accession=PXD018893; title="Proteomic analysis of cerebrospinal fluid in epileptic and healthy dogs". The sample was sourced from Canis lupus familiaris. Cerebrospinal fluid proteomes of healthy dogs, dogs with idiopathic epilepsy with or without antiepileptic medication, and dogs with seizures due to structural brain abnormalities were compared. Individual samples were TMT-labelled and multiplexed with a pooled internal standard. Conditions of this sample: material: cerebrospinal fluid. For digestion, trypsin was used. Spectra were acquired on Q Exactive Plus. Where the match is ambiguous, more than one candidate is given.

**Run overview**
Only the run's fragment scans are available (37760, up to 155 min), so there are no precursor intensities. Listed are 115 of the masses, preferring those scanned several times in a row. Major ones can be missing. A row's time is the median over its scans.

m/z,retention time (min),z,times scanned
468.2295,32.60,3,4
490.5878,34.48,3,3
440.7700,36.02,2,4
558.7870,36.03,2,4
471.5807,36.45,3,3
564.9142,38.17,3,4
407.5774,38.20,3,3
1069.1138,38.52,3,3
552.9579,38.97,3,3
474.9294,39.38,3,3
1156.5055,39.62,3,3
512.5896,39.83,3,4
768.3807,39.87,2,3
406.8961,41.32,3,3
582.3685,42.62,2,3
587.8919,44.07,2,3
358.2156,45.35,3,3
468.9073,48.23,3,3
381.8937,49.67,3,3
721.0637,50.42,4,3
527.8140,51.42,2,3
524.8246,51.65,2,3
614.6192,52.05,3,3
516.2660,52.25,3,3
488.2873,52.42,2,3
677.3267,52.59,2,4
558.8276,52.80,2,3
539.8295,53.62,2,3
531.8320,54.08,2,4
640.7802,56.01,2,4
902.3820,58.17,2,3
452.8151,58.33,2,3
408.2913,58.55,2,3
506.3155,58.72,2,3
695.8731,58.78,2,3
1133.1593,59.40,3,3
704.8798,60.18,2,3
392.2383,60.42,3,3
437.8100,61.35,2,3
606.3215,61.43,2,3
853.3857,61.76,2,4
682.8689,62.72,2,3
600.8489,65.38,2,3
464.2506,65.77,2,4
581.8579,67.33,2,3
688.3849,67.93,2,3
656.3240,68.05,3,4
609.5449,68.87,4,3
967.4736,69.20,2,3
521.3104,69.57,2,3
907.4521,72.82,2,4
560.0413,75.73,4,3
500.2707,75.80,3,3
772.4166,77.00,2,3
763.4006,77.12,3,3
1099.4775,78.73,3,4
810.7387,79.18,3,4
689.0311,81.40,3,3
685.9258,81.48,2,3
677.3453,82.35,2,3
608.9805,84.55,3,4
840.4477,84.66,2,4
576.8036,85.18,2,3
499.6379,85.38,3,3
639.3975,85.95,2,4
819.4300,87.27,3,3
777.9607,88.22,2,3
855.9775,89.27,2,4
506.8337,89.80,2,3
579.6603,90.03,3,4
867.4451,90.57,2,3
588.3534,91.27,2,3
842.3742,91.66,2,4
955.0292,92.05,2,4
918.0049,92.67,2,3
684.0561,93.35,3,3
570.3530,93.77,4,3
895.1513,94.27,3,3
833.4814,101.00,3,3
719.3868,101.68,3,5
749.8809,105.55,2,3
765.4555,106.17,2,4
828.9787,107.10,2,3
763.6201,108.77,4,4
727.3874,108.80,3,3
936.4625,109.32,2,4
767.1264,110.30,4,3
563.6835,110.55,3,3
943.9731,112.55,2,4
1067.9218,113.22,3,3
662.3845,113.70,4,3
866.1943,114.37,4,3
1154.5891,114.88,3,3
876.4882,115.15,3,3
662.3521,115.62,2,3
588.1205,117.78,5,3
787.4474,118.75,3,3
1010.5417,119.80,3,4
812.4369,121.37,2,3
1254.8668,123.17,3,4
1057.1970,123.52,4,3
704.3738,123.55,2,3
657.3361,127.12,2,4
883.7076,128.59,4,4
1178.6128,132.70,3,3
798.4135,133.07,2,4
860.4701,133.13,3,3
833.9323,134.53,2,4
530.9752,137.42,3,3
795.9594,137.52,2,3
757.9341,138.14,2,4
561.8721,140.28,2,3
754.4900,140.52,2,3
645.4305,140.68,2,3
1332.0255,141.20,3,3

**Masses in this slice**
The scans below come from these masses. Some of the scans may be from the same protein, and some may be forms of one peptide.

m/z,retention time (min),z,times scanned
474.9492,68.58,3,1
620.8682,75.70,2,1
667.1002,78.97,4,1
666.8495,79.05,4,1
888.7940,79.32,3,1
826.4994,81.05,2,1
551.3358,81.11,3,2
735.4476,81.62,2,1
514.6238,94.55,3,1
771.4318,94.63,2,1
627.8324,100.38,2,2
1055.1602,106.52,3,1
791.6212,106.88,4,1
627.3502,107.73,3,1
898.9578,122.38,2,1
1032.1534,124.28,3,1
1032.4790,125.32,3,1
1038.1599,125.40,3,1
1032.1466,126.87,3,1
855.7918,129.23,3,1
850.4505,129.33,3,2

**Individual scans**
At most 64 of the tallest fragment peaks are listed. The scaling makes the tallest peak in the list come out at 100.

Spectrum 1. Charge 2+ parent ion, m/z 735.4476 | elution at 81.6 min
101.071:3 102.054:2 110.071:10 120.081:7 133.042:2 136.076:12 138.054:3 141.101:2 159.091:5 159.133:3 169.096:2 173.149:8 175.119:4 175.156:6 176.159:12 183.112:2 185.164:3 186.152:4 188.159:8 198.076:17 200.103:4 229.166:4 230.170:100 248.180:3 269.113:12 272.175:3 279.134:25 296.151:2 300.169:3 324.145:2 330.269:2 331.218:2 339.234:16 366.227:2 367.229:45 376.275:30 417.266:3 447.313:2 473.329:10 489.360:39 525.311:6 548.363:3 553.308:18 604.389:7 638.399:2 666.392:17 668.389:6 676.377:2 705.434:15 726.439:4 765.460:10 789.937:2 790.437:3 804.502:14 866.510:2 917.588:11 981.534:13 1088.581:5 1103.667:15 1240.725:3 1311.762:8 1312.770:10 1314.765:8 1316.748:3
Identified fragments: 376.275 is y1, 489.360 is y2, 604.389 is y3, 705.434 is y4, 804.502 is y5, 917.588 is y6, 1103.667 is y7, 367.229 is b1, 553.308 is b2, 666.392 is b3, 765.460 is b4, 866.510 is b5, 981.534 is b6, 339.234 is a1, 525.311 is a2, 638.399 is a3, 726.439 is parent-H2O^2, 272.175 is int(WL-CO), 300.169 is int(WL), 110.071 is imm H, 159.091 is imm W, 230.170 is cleaved tag
Match: (tmt)-HWLVTDIK(tmt), 0.99
From: Phosphatidylethanolamine binding protein 4 (A0A8C0THS2)

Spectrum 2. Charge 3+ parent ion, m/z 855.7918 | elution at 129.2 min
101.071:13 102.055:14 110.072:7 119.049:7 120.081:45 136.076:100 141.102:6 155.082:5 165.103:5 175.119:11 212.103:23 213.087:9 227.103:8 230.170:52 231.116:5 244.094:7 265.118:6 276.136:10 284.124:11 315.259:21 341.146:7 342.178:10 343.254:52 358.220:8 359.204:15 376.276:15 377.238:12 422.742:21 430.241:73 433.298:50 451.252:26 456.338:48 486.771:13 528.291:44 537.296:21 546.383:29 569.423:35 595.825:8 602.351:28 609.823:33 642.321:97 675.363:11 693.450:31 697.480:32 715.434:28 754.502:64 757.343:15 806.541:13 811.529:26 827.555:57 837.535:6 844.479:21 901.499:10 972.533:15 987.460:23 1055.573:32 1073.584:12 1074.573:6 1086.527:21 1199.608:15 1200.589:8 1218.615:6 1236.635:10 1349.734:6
Identified fragments: 175.119 is y1, 359.204 is y3, 430.241 is y4, 642.321 is y6, 757.343 is y7, 377.238 is b1, 602.351 is b4, 715.434 is b5, 844.479 is b6, 901.499 is b7, 972.533 is b8, 1073.584 is b9, 1349.734 is b11, 342.178 is y3-NH3, 1055.573 is b9-H2O, 284.124 is int(PDA), 102.055 is imm E, 120.081 is imm F, 136.076 is imm Y, 230.170 is cleaved tag
Match: (tmt)-FPGALEGATYILVM(ox)VDPDAPSR at M+1, 0.90
From: Phosphatidylethanolamine binding protein 4 (A0A8C0THS2)

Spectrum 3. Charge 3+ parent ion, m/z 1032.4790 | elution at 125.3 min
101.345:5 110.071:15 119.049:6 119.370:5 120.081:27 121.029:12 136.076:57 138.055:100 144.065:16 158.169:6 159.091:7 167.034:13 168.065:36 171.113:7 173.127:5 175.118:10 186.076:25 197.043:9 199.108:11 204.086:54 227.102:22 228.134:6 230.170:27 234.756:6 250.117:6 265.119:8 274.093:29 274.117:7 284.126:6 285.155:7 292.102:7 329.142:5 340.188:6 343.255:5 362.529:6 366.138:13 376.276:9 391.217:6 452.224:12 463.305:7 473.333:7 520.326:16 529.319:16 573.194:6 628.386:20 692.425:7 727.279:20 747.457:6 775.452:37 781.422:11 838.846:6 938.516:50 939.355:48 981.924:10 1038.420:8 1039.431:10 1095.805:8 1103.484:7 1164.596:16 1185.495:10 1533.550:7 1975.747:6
Identified fragments: 175.118 is y1, 452.224 is y3, 284.126 is y4^2, 727.279 is y5, 939.355 is y7, 1038.420 is y8, 1185.495 is y9, 529.319 is b3, 628.386 is b4, 775.452 is b5, 938.516 is b6, 1164.596 is b8, 747.457 is a5, 285.155 is int(LGN), 340.188 is int(PEL), 120.081 is imm F, 136.076 is imm Y, 230.170 is cleaved tag, 1039.431 is y8 isotope
Match: (tmt)-GLEVFYPELGNIGC(cam)MFVPDC(cam)N(deam)NYR at M+1, 0.65; or (tmt)-GLEVFYPELGN(deam)IGC(cam)MFVPDC(cam)N(deam)NYR, 0.20
A deamidated peptide is hard to tell from a heavier isotope of the unmodified one.
From: Phosphatidylethanolamine binding protein 4 (A0A8C0THS2)

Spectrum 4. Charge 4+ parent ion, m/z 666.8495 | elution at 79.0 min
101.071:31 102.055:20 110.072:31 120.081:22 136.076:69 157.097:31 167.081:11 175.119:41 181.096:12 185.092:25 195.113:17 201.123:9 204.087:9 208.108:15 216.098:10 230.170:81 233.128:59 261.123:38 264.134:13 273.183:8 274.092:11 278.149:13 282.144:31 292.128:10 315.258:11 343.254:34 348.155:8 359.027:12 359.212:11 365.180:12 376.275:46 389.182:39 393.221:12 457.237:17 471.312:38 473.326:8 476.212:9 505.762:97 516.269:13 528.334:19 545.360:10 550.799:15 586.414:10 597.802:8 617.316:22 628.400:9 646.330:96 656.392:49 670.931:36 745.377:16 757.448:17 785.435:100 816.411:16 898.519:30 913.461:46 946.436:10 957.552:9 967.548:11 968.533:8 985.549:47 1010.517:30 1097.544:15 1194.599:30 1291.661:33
Identified fragments: 175.119 is y1, 516.269 is y4, 617.316 is y5, 745.377 is y6, 816.411 is y7, 913.461 is y8, 457.237 is y8^2, 1010.517 is y9, 505.762 is y9^2, 1097.544 is y10, 1194.599 is y11, 597.802 is y11^2, 1291.661 is y12, 646.330 is y12^2, 343.254 is b1, 471.312 is b2, 528.334 is b3, 656.392 is b4, 785.435 is b5, 898.519 is b6, 985.549 is b7, 967.548 is b7-H2O, 968.533 is b7-NH3, 315.258 is a1, 628.400 is a4, 957.552 is a7, 157.097 is int(SP-CO), 167.081 is int(SP-H2O), 185.092 is int(SP), 195.113 is int(PP), 201.123 is int(LS), 233.128 is int(PY-CO), 261.123 is int(PY), 264.134 is int(YQ-CO), 282.144 is int(PPS), 292.128 is int(YQ), 348.155 is int(SPY), 389.182 is int(PYQ), 476.212 is int(SPYQ), 101.071 is imm Q, 102.055 is imm E, 110.072 is imm H, 120.081 is imm F, 136.076 is imm Y, 230.170 is cleaved tag
Match: (tmt)-LQGQELSPYQPPSPPAQTGFHR, 0.99
From: Phosphatidylethanolamine binding protein 4 (A0A8C0THS2)

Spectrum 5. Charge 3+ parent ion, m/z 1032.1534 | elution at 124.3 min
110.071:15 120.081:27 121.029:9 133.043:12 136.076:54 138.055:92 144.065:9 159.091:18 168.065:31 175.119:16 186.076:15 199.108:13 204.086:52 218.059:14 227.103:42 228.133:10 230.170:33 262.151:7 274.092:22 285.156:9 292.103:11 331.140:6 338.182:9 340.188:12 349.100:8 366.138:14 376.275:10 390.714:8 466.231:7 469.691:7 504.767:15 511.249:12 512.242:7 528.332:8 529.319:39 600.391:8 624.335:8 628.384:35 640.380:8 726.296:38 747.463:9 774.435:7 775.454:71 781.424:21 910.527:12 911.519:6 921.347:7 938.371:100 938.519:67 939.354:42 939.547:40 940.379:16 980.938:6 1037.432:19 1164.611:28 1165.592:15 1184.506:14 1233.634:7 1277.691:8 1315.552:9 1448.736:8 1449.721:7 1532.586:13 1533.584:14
Identified fragments: 175.119 is y1, 338.182 is y2, 726.296 is y5, 938.371 is y7, 469.691 is y7^2, 1037.432 is y8, 1184.506 is y9, 1315.552 is y10, 1532.586 is y12, 529.319 is b3, 628.384 is b4, 775.454 is b5, 938.519 is b6, 1164.611 is b8, 1277.691 is b9, 1448.736 is b11, 921.347 is y7-NH3, 600.391 is a4, 199.108 is int(PE-CO), 218.059 is int(GC(cam)), 227.103 is int(PE), 228.133 is int(NI), 285.156 is int(LGN), 331.140 is int(IGC(cam)), 340.188 is int(PEL), 349.100 is int(GC(cam)M), 511.249 is int(PELGN), 624.335 is int(PELGNI), 120.081 is imm F, 133.043 is imm C(cam), 136.076 is imm Y, 230.170 is cleaved tag, 1533.584 is y12 isotope
Match: (tmt)-GLEVFYPELGNIGC(cam)MFVPDC(cam)NNYR at M+1, 0.98
From: Phosphatidylethanolamine binding protein 4 (A0A8C0THS2)

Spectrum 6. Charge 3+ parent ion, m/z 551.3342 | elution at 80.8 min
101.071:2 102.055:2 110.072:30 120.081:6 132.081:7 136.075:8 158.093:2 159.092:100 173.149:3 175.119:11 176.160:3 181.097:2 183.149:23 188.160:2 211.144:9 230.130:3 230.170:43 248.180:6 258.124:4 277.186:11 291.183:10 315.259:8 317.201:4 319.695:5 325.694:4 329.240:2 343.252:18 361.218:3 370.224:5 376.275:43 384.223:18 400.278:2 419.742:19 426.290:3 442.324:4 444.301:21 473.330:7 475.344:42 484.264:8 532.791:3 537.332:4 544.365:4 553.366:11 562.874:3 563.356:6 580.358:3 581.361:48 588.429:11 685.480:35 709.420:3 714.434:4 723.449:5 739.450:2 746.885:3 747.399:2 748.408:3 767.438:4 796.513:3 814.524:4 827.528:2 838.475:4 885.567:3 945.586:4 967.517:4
Identified fragments: 376.275 is y1, 475.344 is y2, 588.429 is y3, 685.480 is y4, 814.524 is y5, 885.567 is y6, 343.252 is b1, 444.301 is b2, 581.361 is b3, 291.183 is b3^2, 767.438 is b4, 384.223 is b4^2, 838.475 is b5, 419.742 is b5^2, 967.517 is b6, 484.264 is b6^2, 532.791 is b7^2, 796.513 is y5-H2O, 426.290 is b2-H2O, 563.356 is b3-H2O, 315.259 is a1, 553.366 is a3, 183.149 is int(PI-CO), 211.144 is int(PI), 230.130 is int(WA-CO), 258.124 is int(WA), 102.055 is imm E, 110.072 is imm H, 159.092 is imm W, 230.170 is cleaved tag
Match: (tmt)-ITHWAEPIVK(tmt), 0.99
From: Phosphatidylethanolamine binding protein 4 (A0A8C0THS2)

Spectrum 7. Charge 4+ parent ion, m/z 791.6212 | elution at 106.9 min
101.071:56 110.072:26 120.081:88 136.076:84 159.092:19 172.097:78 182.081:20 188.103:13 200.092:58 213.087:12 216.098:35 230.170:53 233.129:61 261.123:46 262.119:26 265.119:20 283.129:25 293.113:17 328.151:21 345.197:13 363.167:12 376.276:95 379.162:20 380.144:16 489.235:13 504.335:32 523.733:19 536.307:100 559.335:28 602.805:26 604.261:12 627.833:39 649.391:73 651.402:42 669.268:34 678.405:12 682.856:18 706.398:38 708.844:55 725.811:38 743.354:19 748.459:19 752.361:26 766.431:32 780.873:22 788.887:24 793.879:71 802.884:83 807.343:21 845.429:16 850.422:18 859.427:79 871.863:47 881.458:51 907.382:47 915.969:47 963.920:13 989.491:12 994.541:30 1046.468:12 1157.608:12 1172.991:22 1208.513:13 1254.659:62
Identified fragments: 376.276 is y1, 536.307 is y2, 649.391 is y3, 748.459 is y4, 1046.468 is b7, 523.733 is b7^2, 669.268 is b9^2, 725.811 is b10^2, 807.343 is b11^2, 871.863 is b12^2, 907.382 is b13^2, 963.920 is b14^2, 1172.991 is b18^2, 1208.513 is b19^2, 136.076 is imm Y, 230.170 is cleaved tag
Match: (tmt)-RDEDEGDMC(cam)LYEALSDTDAVLC(cam)K(tmt), 0.98
From: Phosphatidylethanolamine binding protein 4 (A0A8C0THS2)

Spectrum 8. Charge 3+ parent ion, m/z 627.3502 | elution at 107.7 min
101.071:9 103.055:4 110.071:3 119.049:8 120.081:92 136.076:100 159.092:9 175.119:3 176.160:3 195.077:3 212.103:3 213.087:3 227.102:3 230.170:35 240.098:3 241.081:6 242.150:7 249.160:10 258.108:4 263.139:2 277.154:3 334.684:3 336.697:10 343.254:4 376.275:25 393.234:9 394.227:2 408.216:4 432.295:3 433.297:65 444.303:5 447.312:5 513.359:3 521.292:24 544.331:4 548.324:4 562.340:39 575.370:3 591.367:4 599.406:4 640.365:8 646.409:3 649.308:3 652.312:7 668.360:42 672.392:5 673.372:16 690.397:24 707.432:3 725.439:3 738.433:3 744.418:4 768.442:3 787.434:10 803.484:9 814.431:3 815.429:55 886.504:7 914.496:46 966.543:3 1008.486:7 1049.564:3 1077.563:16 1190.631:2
Identified fragments: 376.275 is y1, 433.297 is y2, 562.340 is y3, 690.397 is y4, 803.484 is y5, 966.543 is y6, 393.234 is b1, 521.292 is b2, 668.360 is b3, 815.429 is b4, 914.496 is b5, 1077.563 is b6, 544.331 is y3-H2O, 672.392 is y4-H2O, 673.372 is y4-NH3, 336.697 is y4-H2O^2, 640.365 is a3, 787.434 is a4, 886.504 is a5, 1049.564 is a6, 240.098 is int(QE-H2O), 242.150 is int(LQ), 249.160 is int(YL-CO), 258.108 is int(QE), 263.139 is int(VY), 277.154 is int(YL), 101.071 is imm Q, 120.081 is imm F, 136.076 is imm Y, 230.170 is cleaved tag
Match: (tmt)-YQFFVYLQEGK(tmt), 0.99
From: Phosphatidylethanolamine binding protein 4 (A0A8C0THS2)
Probable second peptide in the scan: (tmt)-GSYDLQDLLAQAK(tmt) (3+, m/z 627.36): 447.312 is y2, 575.370 is y3, 646.409 is y4, 652.312 is b4, 1008.486 is b7

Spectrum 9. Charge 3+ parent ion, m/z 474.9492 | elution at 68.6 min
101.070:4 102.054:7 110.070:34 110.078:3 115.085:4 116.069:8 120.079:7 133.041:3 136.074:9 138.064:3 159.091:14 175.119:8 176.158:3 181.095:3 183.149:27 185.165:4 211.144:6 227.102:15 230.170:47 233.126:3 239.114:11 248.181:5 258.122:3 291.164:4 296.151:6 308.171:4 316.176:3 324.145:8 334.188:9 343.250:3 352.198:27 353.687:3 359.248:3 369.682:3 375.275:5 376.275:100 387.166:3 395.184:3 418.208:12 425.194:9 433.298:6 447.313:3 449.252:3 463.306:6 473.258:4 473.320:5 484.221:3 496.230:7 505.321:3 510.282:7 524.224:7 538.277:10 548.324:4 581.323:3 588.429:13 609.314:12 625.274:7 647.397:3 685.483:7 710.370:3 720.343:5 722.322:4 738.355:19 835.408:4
Against scan 6, the neutral mass is about 229.16 Da lighter. The peaks in common include that scan's y1, y3 and y4. Shifted by that mass, divided by the ion's charge: that scan's b3 to 352.198, b4 to 538.277, b5 to 609.314, b6 to 738.355, b6^2 to 369.682.
Identified fragments: 376.275 is y1, 588.429 is y3, 685.483 is y4, 352.198 is b3, 538.277 is b4, 609.314 is b5, 738.355 is b6, 369.682 is b6^2, 835.408 is b7, 418.208 is b7^2, 359.248 is y1-NH3, 334.188 is b3-H2O, 720.343 is b6-H2O, 510.282 is a4, 581.323 is a5, 183.149 is int(PI-CO), 211.144 is int(PI), 227.102 is int(EP), 239.114 is int(TH), 258.122 is int(WA), 296.151 is int(HW-CO), 324.145 is int(HW), 387.166 is int(WAE), 395.184 is int(HWA), 425.194 is int(THW), 484.221 is int(WAEP), 496.230 is int(THWA), 524.224 is int(HWAE), 102.054 is imm E, 110.070 is imm H, 159.091 is imm W, 230.170 is cleaved tag
Match: ITHWAEPIVK(tmt), 0.99
From: Phosphatidylethanolamine binding protein 4 (A0A8C0THS2)

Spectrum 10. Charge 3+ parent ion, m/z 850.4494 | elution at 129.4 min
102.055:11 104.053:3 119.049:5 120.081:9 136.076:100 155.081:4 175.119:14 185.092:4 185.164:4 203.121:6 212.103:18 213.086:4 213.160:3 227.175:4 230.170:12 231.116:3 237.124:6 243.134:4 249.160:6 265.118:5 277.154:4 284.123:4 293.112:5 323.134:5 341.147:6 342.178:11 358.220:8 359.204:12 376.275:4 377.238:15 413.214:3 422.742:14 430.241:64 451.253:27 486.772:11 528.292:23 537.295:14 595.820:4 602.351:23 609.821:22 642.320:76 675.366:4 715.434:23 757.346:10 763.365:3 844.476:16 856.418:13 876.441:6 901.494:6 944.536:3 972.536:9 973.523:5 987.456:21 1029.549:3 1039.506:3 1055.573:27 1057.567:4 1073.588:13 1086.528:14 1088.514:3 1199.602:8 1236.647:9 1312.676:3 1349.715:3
Identified fragments: 175.119 is y1, 359.204 is y3, 430.241 is y4, 642.320 is y6, 757.346 is y7, 856.418 is y8, 987.456 is y9, 1086.528 is y10, 1199.602 is y11, 377.238 is b1, 602.351 is b4, 715.434 is b5, 844.476 is b6, 901.494 is b7, 972.536 is b8, 1073.588 is b9, 1236.647 is b10, 342.178 is y3-NH3, 413.214 is y4-NH3, 1055.573 is b9-H2O, 944.536 is a8, 155.081 is int(PG), 185.092 is int(PS), 185.164 is int(LV-CO), 203.121 is int(VM-CO), 213.086 is int(DP), 213.160 is int(LV), 227.175 is int(IL), 231.116 is int(VM), 237.124 is int(TY-CO), 243.134 is int(LE), 249.160 is int(YI-CO), 265.118 is int(TY), 277.154 is int(YI), 284.123 is int(PDA), 102.055 is imm E, 104.053 is imm M, 120.081 is imm F, 136.076 is imm Y, 230.170 is cleaved tag
Match: (tmt)-FPGALEGATYILVMVDPDAPSR at M+1, 0.99
From: Phosphatidylethanolamine binding protein 4 (A0A8C0THS2)

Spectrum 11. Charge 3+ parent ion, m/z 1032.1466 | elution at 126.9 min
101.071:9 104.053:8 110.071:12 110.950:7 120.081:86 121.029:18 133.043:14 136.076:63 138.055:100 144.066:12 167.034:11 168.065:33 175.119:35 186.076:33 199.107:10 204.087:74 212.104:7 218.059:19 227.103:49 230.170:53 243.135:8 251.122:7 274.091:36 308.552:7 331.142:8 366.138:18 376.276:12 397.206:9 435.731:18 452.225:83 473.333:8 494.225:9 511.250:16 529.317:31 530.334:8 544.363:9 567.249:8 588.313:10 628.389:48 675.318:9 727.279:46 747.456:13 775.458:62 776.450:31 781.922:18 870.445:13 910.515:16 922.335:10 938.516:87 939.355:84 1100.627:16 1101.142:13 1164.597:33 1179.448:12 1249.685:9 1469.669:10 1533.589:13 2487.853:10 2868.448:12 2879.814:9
Identified fragments: 175.119 is y1, 452.225 is y3, 567.249 is y4, 727.279 is y5, 939.355 is y7, 1533.589 is y12, 529.317 is b3, 628.389 is b4, 775.458 is b5, 938.516 is b6, 1164.597 is b8, 922.335 is y7-NH3, 747.456 is a5, 199.107 is int(PE-CO), 218.059 is int(GC(cam)), 227.103 is int(PE), 243.135 is int(LE), 331.142 is int(IGC(cam)), 397.206 is int(PELG), 511.250 is int(PELGN), 104.053 is imm M, 120.081 is imm F, 133.043 is imm C(cam), 136.076 is imm Y, 230.170 is cleaved tag
Match: (tmt)-GLEVFYPELGNIGC(cam)MFVPDC(cam)N(deam)NYR, 0.90
From: Phosphatidylethanolamine binding protein 4 (A0A8C0THS2)

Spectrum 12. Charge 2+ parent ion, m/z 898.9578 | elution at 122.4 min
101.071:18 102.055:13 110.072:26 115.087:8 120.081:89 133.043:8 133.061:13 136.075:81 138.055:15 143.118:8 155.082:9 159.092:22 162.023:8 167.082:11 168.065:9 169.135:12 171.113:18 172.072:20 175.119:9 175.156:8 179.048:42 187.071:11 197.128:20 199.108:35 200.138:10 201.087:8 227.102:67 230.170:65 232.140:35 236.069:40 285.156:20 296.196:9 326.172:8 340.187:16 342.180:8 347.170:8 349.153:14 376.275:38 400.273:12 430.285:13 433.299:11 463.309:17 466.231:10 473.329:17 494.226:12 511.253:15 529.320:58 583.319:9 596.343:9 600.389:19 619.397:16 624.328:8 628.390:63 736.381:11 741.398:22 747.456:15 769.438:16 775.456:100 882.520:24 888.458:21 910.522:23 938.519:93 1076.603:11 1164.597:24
Relative to scan 11, the neutral mass is about 1297.52 Da lighter. Shared peaks include scan 11's b3, b4, b5 and b6. Moved by the same mass: that scan's y12 to 236.069 (y2 here).
Identified fragments: 179.048 is y1, 236.069 is y2, 349.153 is y3, 400.273 is b2, 529.320 is b3, 628.390 is b4, 775.456 is b5, 938.519 is b6, 600.389 is a4, 747.456 is a5, 910.522 is a6, 143.118 is int(LG-CO), 171.113 is int(LG), 172.072 is int(GN), 199.108 is int(PE-CO), 227.102 is int(PE), 285.156 is int(LGN), 340.187 is int(PEL), 511.253 is int(PELGN), 102.055 is imm E, 120.081 is imm F, 133.043 is imm C(cam), 136.075 is imm Y, 230.170 is cleaved tag
Match: (tmt)-GLEVFYPELGNIGC(cam), 0.99
From: Phosphatidylethanolamine binding protein 4 (A0A8C0THS2)

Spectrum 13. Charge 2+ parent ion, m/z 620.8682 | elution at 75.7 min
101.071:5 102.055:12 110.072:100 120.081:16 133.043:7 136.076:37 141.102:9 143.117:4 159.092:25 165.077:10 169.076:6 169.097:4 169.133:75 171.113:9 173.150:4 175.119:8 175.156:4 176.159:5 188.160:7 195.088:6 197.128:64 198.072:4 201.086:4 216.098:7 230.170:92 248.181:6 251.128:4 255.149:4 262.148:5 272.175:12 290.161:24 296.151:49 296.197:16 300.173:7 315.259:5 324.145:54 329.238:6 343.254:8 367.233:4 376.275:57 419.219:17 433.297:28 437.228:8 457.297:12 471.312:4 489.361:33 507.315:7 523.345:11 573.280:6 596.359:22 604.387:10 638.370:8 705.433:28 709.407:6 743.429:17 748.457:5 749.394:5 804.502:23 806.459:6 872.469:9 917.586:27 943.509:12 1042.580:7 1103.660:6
Relative to scan 1, this peptide measures about 229.16 Da lighter. Shared peaks include that scan's y1, y2, y3, y4, y5, y6 and y7. Moved by the same mass: scan 1's b2 to 324.145, b3 to 437.228.
Identified fragments: 376.275 is y1, 489.361 is y2, 604.387 is y3, 705.433 is y4, 804.502 is y5, 917.586 is y6, 1103.660 is y7, 324.145 is b2, 437.228 is b3, 419.219 is b3-H2O, 296.151 is a2, 110.072 is imm H, 159.092 is imm W, 230.170 is cleaved tag
Match: HWLVTDIK(tmt), 0.99
From: Phosphatidylethanolamine binding protein 4 (A0A8C0THS2)

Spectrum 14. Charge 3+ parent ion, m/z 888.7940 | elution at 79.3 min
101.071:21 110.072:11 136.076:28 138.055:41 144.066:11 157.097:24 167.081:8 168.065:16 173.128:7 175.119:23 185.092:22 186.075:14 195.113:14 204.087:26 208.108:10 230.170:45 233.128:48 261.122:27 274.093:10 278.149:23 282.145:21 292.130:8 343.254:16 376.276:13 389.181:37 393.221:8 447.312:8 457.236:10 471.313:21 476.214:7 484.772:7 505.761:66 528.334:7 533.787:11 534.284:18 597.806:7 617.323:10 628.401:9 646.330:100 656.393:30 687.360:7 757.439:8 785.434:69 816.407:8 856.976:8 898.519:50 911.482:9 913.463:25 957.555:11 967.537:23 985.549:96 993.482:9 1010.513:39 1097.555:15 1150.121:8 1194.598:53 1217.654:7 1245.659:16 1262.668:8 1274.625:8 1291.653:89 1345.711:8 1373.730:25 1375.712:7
Same neutral mass as scan 4, at another charge and at about the same time. Shared peaks include that scan's y8^2, y9, y9^2, y10, y11, y11^2, y12 and y12^2.
Identified fragments: 175.119 is y1, 816.407 is y7, 913.463 is y8, 457.236 is y8^2, 1010.513 is y9, 505.761 is y9^2, 1097.555 is y10, 1194.598 is y11, 597.806 is y11^2, 1291.653 is y12, 646.330 is y12^2, 343.254 is b1, 471.313 is b2, 528.334 is b3, 656.393 is b4, 785.434 is b5, 898.519 is b6, 985.549 is b7, 1245.659 is b9, 1373.730 is b10, 993.482 is y9-NH3, 1274.625 is y12-NH3, 967.537 is b7-H2O, 628.401 is a4, 757.439 is a5, 957.555 is a7, 157.097 is int(SP-CO), 167.081 is int(SP-H2O), 185.092 is int(SP), 195.113 is int(PP), 233.128 is int(PY-CO), 261.122 is int(PY), 282.145 is int(PPS), 292.130 is int(YQ), 389.181 is int(PYQ), 476.214 is int(SPYQ), 101.071 is imm Q, 110.072 is imm H, 136.076 is imm Y, 230.170 is cleaved tag
Match: (tmt)-LQGQELSPYQPPSPPAQTGFHR, 0.99
From: Phosphatidylethanolamine binding protein 4 (A0A8C0THS2)

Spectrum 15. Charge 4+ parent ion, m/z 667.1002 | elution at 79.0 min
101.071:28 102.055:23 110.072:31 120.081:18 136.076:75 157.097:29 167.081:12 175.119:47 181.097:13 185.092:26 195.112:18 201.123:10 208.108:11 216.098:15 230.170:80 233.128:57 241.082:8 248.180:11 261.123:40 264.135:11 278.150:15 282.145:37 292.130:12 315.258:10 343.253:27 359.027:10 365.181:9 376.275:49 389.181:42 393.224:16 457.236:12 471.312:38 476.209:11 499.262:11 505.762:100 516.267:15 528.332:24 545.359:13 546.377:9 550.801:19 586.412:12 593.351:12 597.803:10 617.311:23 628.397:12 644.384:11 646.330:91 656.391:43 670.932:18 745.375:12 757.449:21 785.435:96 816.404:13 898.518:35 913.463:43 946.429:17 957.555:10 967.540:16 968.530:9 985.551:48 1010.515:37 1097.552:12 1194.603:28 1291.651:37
Identified fragments: 175.119 is y1, 516.267 is y4, 617.311 is y5, 745.375 is y6, 816.404 is y7, 913.463 is y8, 457.236 is y8^2, 1010.515 is y9, 505.762 is y9^2, 1097.552 is y10, 1194.603 is y11, 597.803 is y11^2, 1291.651 is y12, 646.330 is y12^2, 343.253 is b1, 471.312 is b2, 528.332 is b3, 656.391 is b4, 785.435 is b5, 898.518 is b6, 985.551 is b7, 967.540 is b7-H2O, 968.530 is b7-NH3, 315.258 is a1, 628.397 is a4, 957.555 is a7, 157.097 is int(SP-CO), 167.081 is int(SP-H2O), 185.092 is int(SP), 195.112 is int(PP), 201.123 is int(LS), 233.128 is int(PY-CO), 261.123 is int(PY), 264.135 is int(YQ-CO), 282.145 is int(PPS), 292.130 is int(YQ), 389.181 is int(PYQ), 101.071 is imm Q, 102.055 is imm E, 110.072 is imm H, 120.081 is imm F, 136.076 is imm Y, 230.170 is cleaved tag
Match: (tmt)-LQGQELSPYQPPSPPAQTGFHR at M+1, 0.99
From: Phosphatidylethanolamine binding protein 4 (A0A8C0THS2)

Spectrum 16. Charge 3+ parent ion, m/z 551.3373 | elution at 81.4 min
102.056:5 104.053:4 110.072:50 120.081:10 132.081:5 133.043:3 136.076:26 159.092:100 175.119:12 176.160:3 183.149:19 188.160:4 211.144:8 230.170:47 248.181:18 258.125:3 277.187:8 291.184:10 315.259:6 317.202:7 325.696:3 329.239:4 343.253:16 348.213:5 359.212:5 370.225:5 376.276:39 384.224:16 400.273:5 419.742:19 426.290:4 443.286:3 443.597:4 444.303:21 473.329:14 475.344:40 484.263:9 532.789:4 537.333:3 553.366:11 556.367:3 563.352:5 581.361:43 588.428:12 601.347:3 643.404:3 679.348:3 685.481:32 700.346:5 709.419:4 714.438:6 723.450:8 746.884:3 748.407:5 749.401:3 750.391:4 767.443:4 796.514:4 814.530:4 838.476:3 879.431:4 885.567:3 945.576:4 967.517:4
Same precursor as scan 6. The peaks in common include scan 6's b6^2, b7^2, y1, y2, y3, y4, y5 and y6.
Identified fragments: 376.276 is y1, 475.344 is y2, 588.428 is y3, 685.481 is y4, 814.530 is y5, 885.567 is y6, 443.286 is y6^2, 343.253 is b1, 444.303 is b2, 581.361 is b3, 291.184 is b3^2, 767.443 is b4, 384.224 is b4^2, 838.476 is b5, 419.742 is b5^2, 967.517 is b6, 484.263 is b6^2, 532.789 is b7^2, 796.514 is y5-H2O, 426.290 is b2-H2O, 563.352 is b3-H2O, 315.259 is a1, 553.366 is a3, 183.149 is int(PI-CO), 211.144 is int(PI), 258.125 is int(WA), 102.056 is imm E, 110.072 is imm H, 159.092 is imm W, 230.170 is cleaved tag
Match: (tmt)-ITHWAEPIVK(tmt), 0.99
From: Phosphatidylethanolamine binding protein 4 (A0A8C0THS2)

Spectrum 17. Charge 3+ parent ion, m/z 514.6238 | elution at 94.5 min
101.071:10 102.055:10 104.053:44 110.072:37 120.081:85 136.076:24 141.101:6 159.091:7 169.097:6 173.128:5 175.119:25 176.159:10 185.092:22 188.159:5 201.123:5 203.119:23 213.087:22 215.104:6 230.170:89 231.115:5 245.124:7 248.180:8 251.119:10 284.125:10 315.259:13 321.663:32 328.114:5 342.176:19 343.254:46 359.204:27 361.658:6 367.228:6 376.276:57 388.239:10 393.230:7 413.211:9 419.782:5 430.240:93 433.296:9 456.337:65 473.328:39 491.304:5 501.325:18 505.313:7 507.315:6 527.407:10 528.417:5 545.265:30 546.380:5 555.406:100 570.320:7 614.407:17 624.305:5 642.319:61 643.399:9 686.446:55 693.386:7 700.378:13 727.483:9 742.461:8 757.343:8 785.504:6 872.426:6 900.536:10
Identified fragments: 175.119 is y1, 359.204 is y3, 430.240 is y4, 545.265 is y5, 642.319 is y6, 321.663 is y6^2, 757.343 is y7, 343.254 is b1, 456.337 is b2, 555.406 is b3, 686.446 is b4, 900.536 is b6, 245.124 is y2-NH3, 342.176 is y3-NH3, 413.211 is y4-NH3, 624.305 is y6-H2O, 315.259 is a1, 527.407 is a3, 141.101 is int(AP-CO), 169.097 is int(AP), 185.092 is int(PS), 203.119 is int(VM-CO), 213.087 is int(DP), 215.104 is int(VD), 231.115 is int(VM), 284.125 is int(PDA), 328.114 is int(DPD), 104.053 is imm M, 230.170 is cleaved tag
Match: (tmt)-ILVMVDPDAPSR, 0.99
From: Phosphatidylethanolamine binding protein 4 (A0A8C0THS2)

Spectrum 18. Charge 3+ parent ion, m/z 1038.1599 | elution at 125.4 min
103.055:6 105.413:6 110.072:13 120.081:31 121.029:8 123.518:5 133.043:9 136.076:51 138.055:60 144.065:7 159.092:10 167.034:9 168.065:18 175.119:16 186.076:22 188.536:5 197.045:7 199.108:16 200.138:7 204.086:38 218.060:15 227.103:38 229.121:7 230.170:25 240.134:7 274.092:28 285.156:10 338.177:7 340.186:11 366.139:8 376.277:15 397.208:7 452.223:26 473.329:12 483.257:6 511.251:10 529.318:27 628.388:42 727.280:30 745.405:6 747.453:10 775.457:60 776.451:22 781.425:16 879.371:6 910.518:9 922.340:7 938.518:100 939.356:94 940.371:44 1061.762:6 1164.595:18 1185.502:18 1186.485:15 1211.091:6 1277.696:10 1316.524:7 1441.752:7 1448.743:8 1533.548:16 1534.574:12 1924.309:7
Identified fragments: 175.119 is y1, 338.177 is y2, 452.223 is y3, 727.280 is y5, 939.356 is y7, 1185.502 is y9, 529.318 is b3, 628.388 is b4, 775.457 is b5, 938.518 is b6, 1164.595 is b8, 1277.696 is b9, 1448.743 is b11, 922.340 is y7-NH3, 910.518 is a6, 199.108 is int(PE-CO), 218.060 is int(GC(cam)), 227.103 is int(PE), 285.156 is int(LGN), 340.186 is int(PEL), 397.208 is int(PELG), 511.251 is int(PELGN), 120.081 is imm F, 133.043 is imm C(cam), 136.076 is imm Y, 230.170 is cleaved tag
Match: (tmt)-GLEVFYPELGNIGC(cam)M(ox)FVPDC(cam)N(deam)NYR at M+2, 0.90
From: Phosphatidylethanolamine binding protein 4 (A0A8C0THS2)

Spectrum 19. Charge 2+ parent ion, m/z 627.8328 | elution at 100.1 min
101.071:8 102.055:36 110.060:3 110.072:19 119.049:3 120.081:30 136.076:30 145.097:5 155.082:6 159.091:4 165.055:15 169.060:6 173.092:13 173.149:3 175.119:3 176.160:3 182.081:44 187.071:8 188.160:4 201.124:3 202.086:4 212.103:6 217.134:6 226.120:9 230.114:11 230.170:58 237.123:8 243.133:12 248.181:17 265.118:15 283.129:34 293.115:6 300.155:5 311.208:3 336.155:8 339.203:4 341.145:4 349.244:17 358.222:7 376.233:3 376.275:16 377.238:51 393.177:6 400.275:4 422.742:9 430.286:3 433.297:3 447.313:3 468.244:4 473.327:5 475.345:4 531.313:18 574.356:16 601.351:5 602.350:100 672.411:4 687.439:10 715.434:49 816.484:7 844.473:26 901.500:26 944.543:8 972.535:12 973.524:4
Identified fragments: 182.081 is y1, 283.129 is y2, 377.238 is b1, 531.313 is b3, 602.350 is b4, 715.434 is b5, 844.473 is b6, 901.500 is b7, 972.535 is b8, 265.118 is y2-H2O, 336.155 is y3-H2O, 393.177 is y4-H2O, 349.244 is a1, 574.356 is a4, 687.439 is a5, 816.484 is a6, 944.543 is a8, 145.097 is int(AT-CO), 155.082 is int(PG), 169.060 is int(EG-H2O), 173.092 is int(AT), 187.071 is int(EG), 212.103 is int(GAT-H2O), 226.120 is int(PGA), 230.114 is int(GAT), 243.133 is int(LE), 300.155 is int(LEG), 339.203 is int(PGAL), 468.244 is int(PGALE), 102.055 is imm E, 120.081 is imm F, 136.076 is imm Y, 230.170 is cleaved tag
Match: (tmt)-FPGALEGATY, 0.99
From: Phosphatidylethanolamine binding protein 4 (A0A8C0THS2)

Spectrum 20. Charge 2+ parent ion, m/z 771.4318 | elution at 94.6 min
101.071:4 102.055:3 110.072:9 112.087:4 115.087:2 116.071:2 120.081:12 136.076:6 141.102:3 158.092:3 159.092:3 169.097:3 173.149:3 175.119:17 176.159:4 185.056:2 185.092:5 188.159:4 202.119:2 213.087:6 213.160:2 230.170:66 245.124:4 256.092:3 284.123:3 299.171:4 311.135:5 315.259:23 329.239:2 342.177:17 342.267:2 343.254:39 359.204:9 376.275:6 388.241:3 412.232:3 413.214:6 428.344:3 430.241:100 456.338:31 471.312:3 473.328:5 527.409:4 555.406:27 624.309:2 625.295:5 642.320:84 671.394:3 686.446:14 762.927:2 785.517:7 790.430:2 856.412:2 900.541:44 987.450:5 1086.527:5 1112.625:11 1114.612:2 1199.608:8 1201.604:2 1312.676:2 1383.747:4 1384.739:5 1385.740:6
Same neutral mass as scan 17, at another charge and at about the same time. Shared peaks include scan 17's b2, b3, b4, b6, y1, y3, y4 and y6.
Identified fragments: 175.119 is y1, 359.204 is y3, 430.241 is y4, 642.320 is y6, 856.412 is y8, 987.450 is y9, 1086.527 is y10, 1199.608 is y11, 343.254 is b1, 456.338 is b2, 555.406 is b3, 686.446 is b4, 785.517 is b5, 900.541 is b6, 1112.625 is b8, 158.092 is y1-NH3, 245.124 is y2-NH3, 342.177 is y3-NH3, 412.232 is y4-H2O, 413.214 is y4-NH3, 624.309 is y6-H2O, 625.295 is y6-NH3, 315.259 is a1, 428.344 is a2, 527.409 is a3, 141.102 is int(AP-CO), 169.097 is int(AP), 185.092 is int(PS), 213.087 is int(DP), 213.160 is int(LV), 284.123 is int(PDA), 112.087 is imm R-NH3, 230.170 is cleaved tag
Match: (tmt)-ILVMVDPDAPSR, 0.99
From: Phosphatidylethanolamine binding protein 4 (A0A8C0THS2)

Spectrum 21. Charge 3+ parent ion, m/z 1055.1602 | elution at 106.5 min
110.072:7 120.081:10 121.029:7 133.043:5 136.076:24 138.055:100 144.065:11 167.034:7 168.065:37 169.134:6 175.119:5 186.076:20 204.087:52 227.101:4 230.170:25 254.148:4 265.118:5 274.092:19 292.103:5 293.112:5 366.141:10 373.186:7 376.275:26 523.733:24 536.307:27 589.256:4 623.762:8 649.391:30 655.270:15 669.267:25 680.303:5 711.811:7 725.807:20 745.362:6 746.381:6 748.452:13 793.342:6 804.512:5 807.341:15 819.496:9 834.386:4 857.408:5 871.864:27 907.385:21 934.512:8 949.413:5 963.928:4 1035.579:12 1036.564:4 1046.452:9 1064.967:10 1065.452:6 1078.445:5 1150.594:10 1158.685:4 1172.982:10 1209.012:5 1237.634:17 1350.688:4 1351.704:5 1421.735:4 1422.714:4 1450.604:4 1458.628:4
Same neutral mass as scan 7, in a different charge state and at about the same time. Recurring here: scan 7's b12^2, b13^2, b14^2, b18^2, y1, y2, y3 and y4.
Identified fragments: 376.275 is y1, 536.307 is y2, 649.391 is y3, 748.452 is y4, 819.496 is y5, 934.512 is y6, 1035.579 is y7, 1150.594 is y8, 1237.634 is y9, 1350.688 is y10, 1421.735 is y11, 745.362 is b4, 373.186 is b4^2, 1046.452 is b7, 523.733 is b7^2, 589.256 is b8^2, 669.267 is b9^2, 1450.604 is b10, 725.807 is b10^2, 807.341 is b11^2, 871.864 is b12^2, 907.385 is b13^2, 963.928 is b14^2, 1064.967 is b16^2, 1172.982 is b18^2, 265.118 is int(YE-CO), 293.112 is int(YE), 133.043 is imm C(cam), 136.076 is imm Y, 230.170 is cleaved tag
Match: (tmt)-RDEDEGDMC(cam)LYEALSDTDAVLC(cam)K(tmt), 0.99
From: Phosphatidylethanolamine binding protein 4 (A0A8C0THS2)

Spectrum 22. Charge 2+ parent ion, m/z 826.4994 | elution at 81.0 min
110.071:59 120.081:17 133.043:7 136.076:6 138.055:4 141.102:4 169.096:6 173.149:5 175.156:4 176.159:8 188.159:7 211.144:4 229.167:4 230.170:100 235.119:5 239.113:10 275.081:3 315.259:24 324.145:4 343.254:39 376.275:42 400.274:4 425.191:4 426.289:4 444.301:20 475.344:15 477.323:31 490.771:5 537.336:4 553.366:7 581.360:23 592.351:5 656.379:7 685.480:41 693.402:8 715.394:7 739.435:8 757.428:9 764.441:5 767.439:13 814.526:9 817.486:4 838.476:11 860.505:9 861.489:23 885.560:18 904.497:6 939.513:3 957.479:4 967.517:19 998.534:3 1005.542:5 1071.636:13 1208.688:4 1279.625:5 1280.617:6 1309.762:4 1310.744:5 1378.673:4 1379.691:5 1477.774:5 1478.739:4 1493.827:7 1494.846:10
The same neutral mass as scan 6, at another charge and at about the same time. Shared peaks include that scan's b4, b5, b6, y1, y2, y4, y5 and y6.
Identified fragments: 376.275 is y1, 475.344 is y2, 685.480 is y4, 814.526 is y5, 885.560 is y6, 1071.636 is y7, 1208.688 is y8, 343.254 is b1, 444.301 is b2, 581.360 is b3, 767.439 is b4, 838.476 is b5, 967.517 is b6, 426.289 is b2-H2O, 315.259 is a1, 553.366 is a3, 211.144 is int(PI), 239.113 is int(TH), 324.145 is int(HW), 425.191 is int(THW), 110.071 is imm H, 230.170 is cleaved tag
Match: (tmt)-ITHWAEPIVK(tmt), 0.99
From: Phosphatidylethanolamine binding protein 4 (A0A8C0THS2)

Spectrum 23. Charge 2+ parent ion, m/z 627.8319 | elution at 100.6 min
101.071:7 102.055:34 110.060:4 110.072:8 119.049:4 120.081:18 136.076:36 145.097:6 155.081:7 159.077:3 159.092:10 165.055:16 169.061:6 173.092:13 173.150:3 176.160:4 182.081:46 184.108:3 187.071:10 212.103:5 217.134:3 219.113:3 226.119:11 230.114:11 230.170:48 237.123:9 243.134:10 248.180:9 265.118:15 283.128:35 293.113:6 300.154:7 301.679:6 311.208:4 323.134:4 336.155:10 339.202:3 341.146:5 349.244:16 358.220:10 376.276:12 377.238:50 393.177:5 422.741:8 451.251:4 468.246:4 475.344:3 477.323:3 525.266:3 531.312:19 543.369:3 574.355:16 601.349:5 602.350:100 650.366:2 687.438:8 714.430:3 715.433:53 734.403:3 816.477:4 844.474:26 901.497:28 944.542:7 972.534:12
The same precursor as scan 19. Recurring here: that scan's b3, b4, b5, b6, b7, b8, y1 and y2.
Identified fragments: 182.081 is y1, 283.128 is y2, 377.238 is b1, 531.312 is b3, 602.350 is b4, 715.433 is b5, 844.474 is b6, 901.497 is b7, 972.534 is b8, 265.118 is y2-H2O, 336.155 is y3-H2O, 393.177 is y4-H2O, 349.244 is a1, 574.355 is a4, 687.438 is a5, 816.477 is a6, 944.542 is a8, 145.097 is int(AT-CO), 155.081 is int(PG), 159.077 is int(EG-CO), 169.061 is int(EG-H2O), 173.092 is int(AT), 187.071 is int(EG), 212.103 is int(GAT-H2O), 226.119 is int(PGA), 230.114 is int(GAT), 243.134 is int(LE), 300.154 is int(LEG), 339.202 is int(PGAL), 468.246 is int(PGALE), 525.266 is int(PGALEG), 102.055 is imm E, 120.081 is imm F, 136.076 is imm Y, 230.170 is cleaved tag
Match: (tmt)-FPGALEGATY, 0.99
From: Phosphatidylethanolamine binding protein 4 (A0A8C0THS2)

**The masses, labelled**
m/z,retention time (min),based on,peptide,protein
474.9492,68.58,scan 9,ITHWAEPIVK(tmt),Phosphatidylethanolamine binding protein 4 (A0A8C0THS2)
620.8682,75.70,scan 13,HWLVTDIK(tmt),Phosphatidylethanolamine binding protein 4 (A0A8C0THS2)
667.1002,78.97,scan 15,(tmt)-LQGQELSPYQPPSPPAQTGFHR at M+1,Phosphatidylethanolamine binding protein 4 (A0A8C0THS2)
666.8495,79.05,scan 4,(tmt)-LQGQELSPYQPPSPPAQTGFHR,Phosphatidylethanolamine binding protein 4 (A0A8C0THS2)
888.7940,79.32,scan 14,(tmt)-LQGQELSPYQPPSPPAQTGFHR,Phosphatidylethanolamine binding protein 4 (A0A8C0THS2)
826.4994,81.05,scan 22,(tmt)-ITHWAEPIVK(tmt),Phosphatidylethanolamine binding protein 4 (A0A8C0THS2)
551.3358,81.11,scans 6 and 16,(tmt)-ITHWAEPIVK(tmt),Phosphatidylethanolamine binding protein 4 (A0A8C0THS2)
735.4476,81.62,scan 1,(tmt)-HWLVTDIK(tmt),Phosphatidylethanolamine binding protein 4 (A0A8C0THS2)
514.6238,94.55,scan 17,(tmt)-ILVMVDPDAPSR,Phosphatidylethanolamine binding protein 4 (A0A8C0THS2)
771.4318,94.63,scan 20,(tmt)-ILVMVDPDAPSR,Phosphatidylethanolamine binding protein 4 (A0A8C0THS2)
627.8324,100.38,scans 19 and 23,(tmt)-FPGALEGATY,Phosphatidylethanolamine binding protein 4 (A0A8C0THS2)
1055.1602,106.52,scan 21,(tmt)-RDEDEGDMC(cam)LYEALSDTDAVLC(cam)K(tmt),Phosphatidylethanolamine binding protein 4 (A0A8C0THS2)
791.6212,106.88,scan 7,(tmt)-RDEDEGDMC(cam)LYEALSDTDAVLC(cam)K(tmt),Phosphatidylethanolamine binding protein 4 (A0A8C0THS2)
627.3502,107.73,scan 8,(tmt)-YQFFVYLQEGK(tmt),Phosphatidylethanolamine binding protein 4 (A0A8C0THS2)
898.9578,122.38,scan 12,(tmt)-GLEVFYPELGNIGC(cam),Phosphatidylethanolamine binding protein 4 (A0A8C0THS2)
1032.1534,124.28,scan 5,(tmt)-GLEVFYPELGNIGC(cam)MFVPDC(cam)NNYR at M+1,Phosphatidylethanolamine binding protein 4 (A0A8C0THS2)
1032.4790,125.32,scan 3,(tmt)-GLEVFYPELGNIGC(cam)MFVPDC(cam)N(deam)NYR at M+1 (uncertain),Phosphatidylethanolamine binding protein 4 (A0A8C0THS2)
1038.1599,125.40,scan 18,(tmt)-GLEVFYPELGNIGC(cam)M(ox)FVPDC(cam)N(deam)NYR at M+2,Phosphatidylethanolamine binding protein 4 (A0A8C0THS2)
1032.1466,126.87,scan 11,(tmt)-GLEVFYPELGNIGC(cam)MFVPDC(cam)N(deam)NYR,Phosphatidylethanolamine binding protein 4 (A0A8C0THS2)
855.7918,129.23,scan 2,(tmt)-FPGALEGATYILVM(ox)VDPDAPSR at M+1,Phosphatidylethanolamine binding protein 4 (A0A8C0THS2)
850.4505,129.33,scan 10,(tmt)-FPGALEGATYILVMVDPDAPSR at M+1,Phosphatidylethanolamine binding protein 4 (A0A8C0THS2)

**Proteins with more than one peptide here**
- Scans 1, 2, 3, 4, 5, 6, 7, 8, 9, 10, 11, 12, 13, 14, 15, 16, 17, 18, 19, 20, 21, 22 and 23: 10 peptides of Phosphatidylethanolamine binding protein 4 (A0A8C0THS2). These scans cover residues 145-191, 194-225, 235-242 and 251-283 of its 344 residues.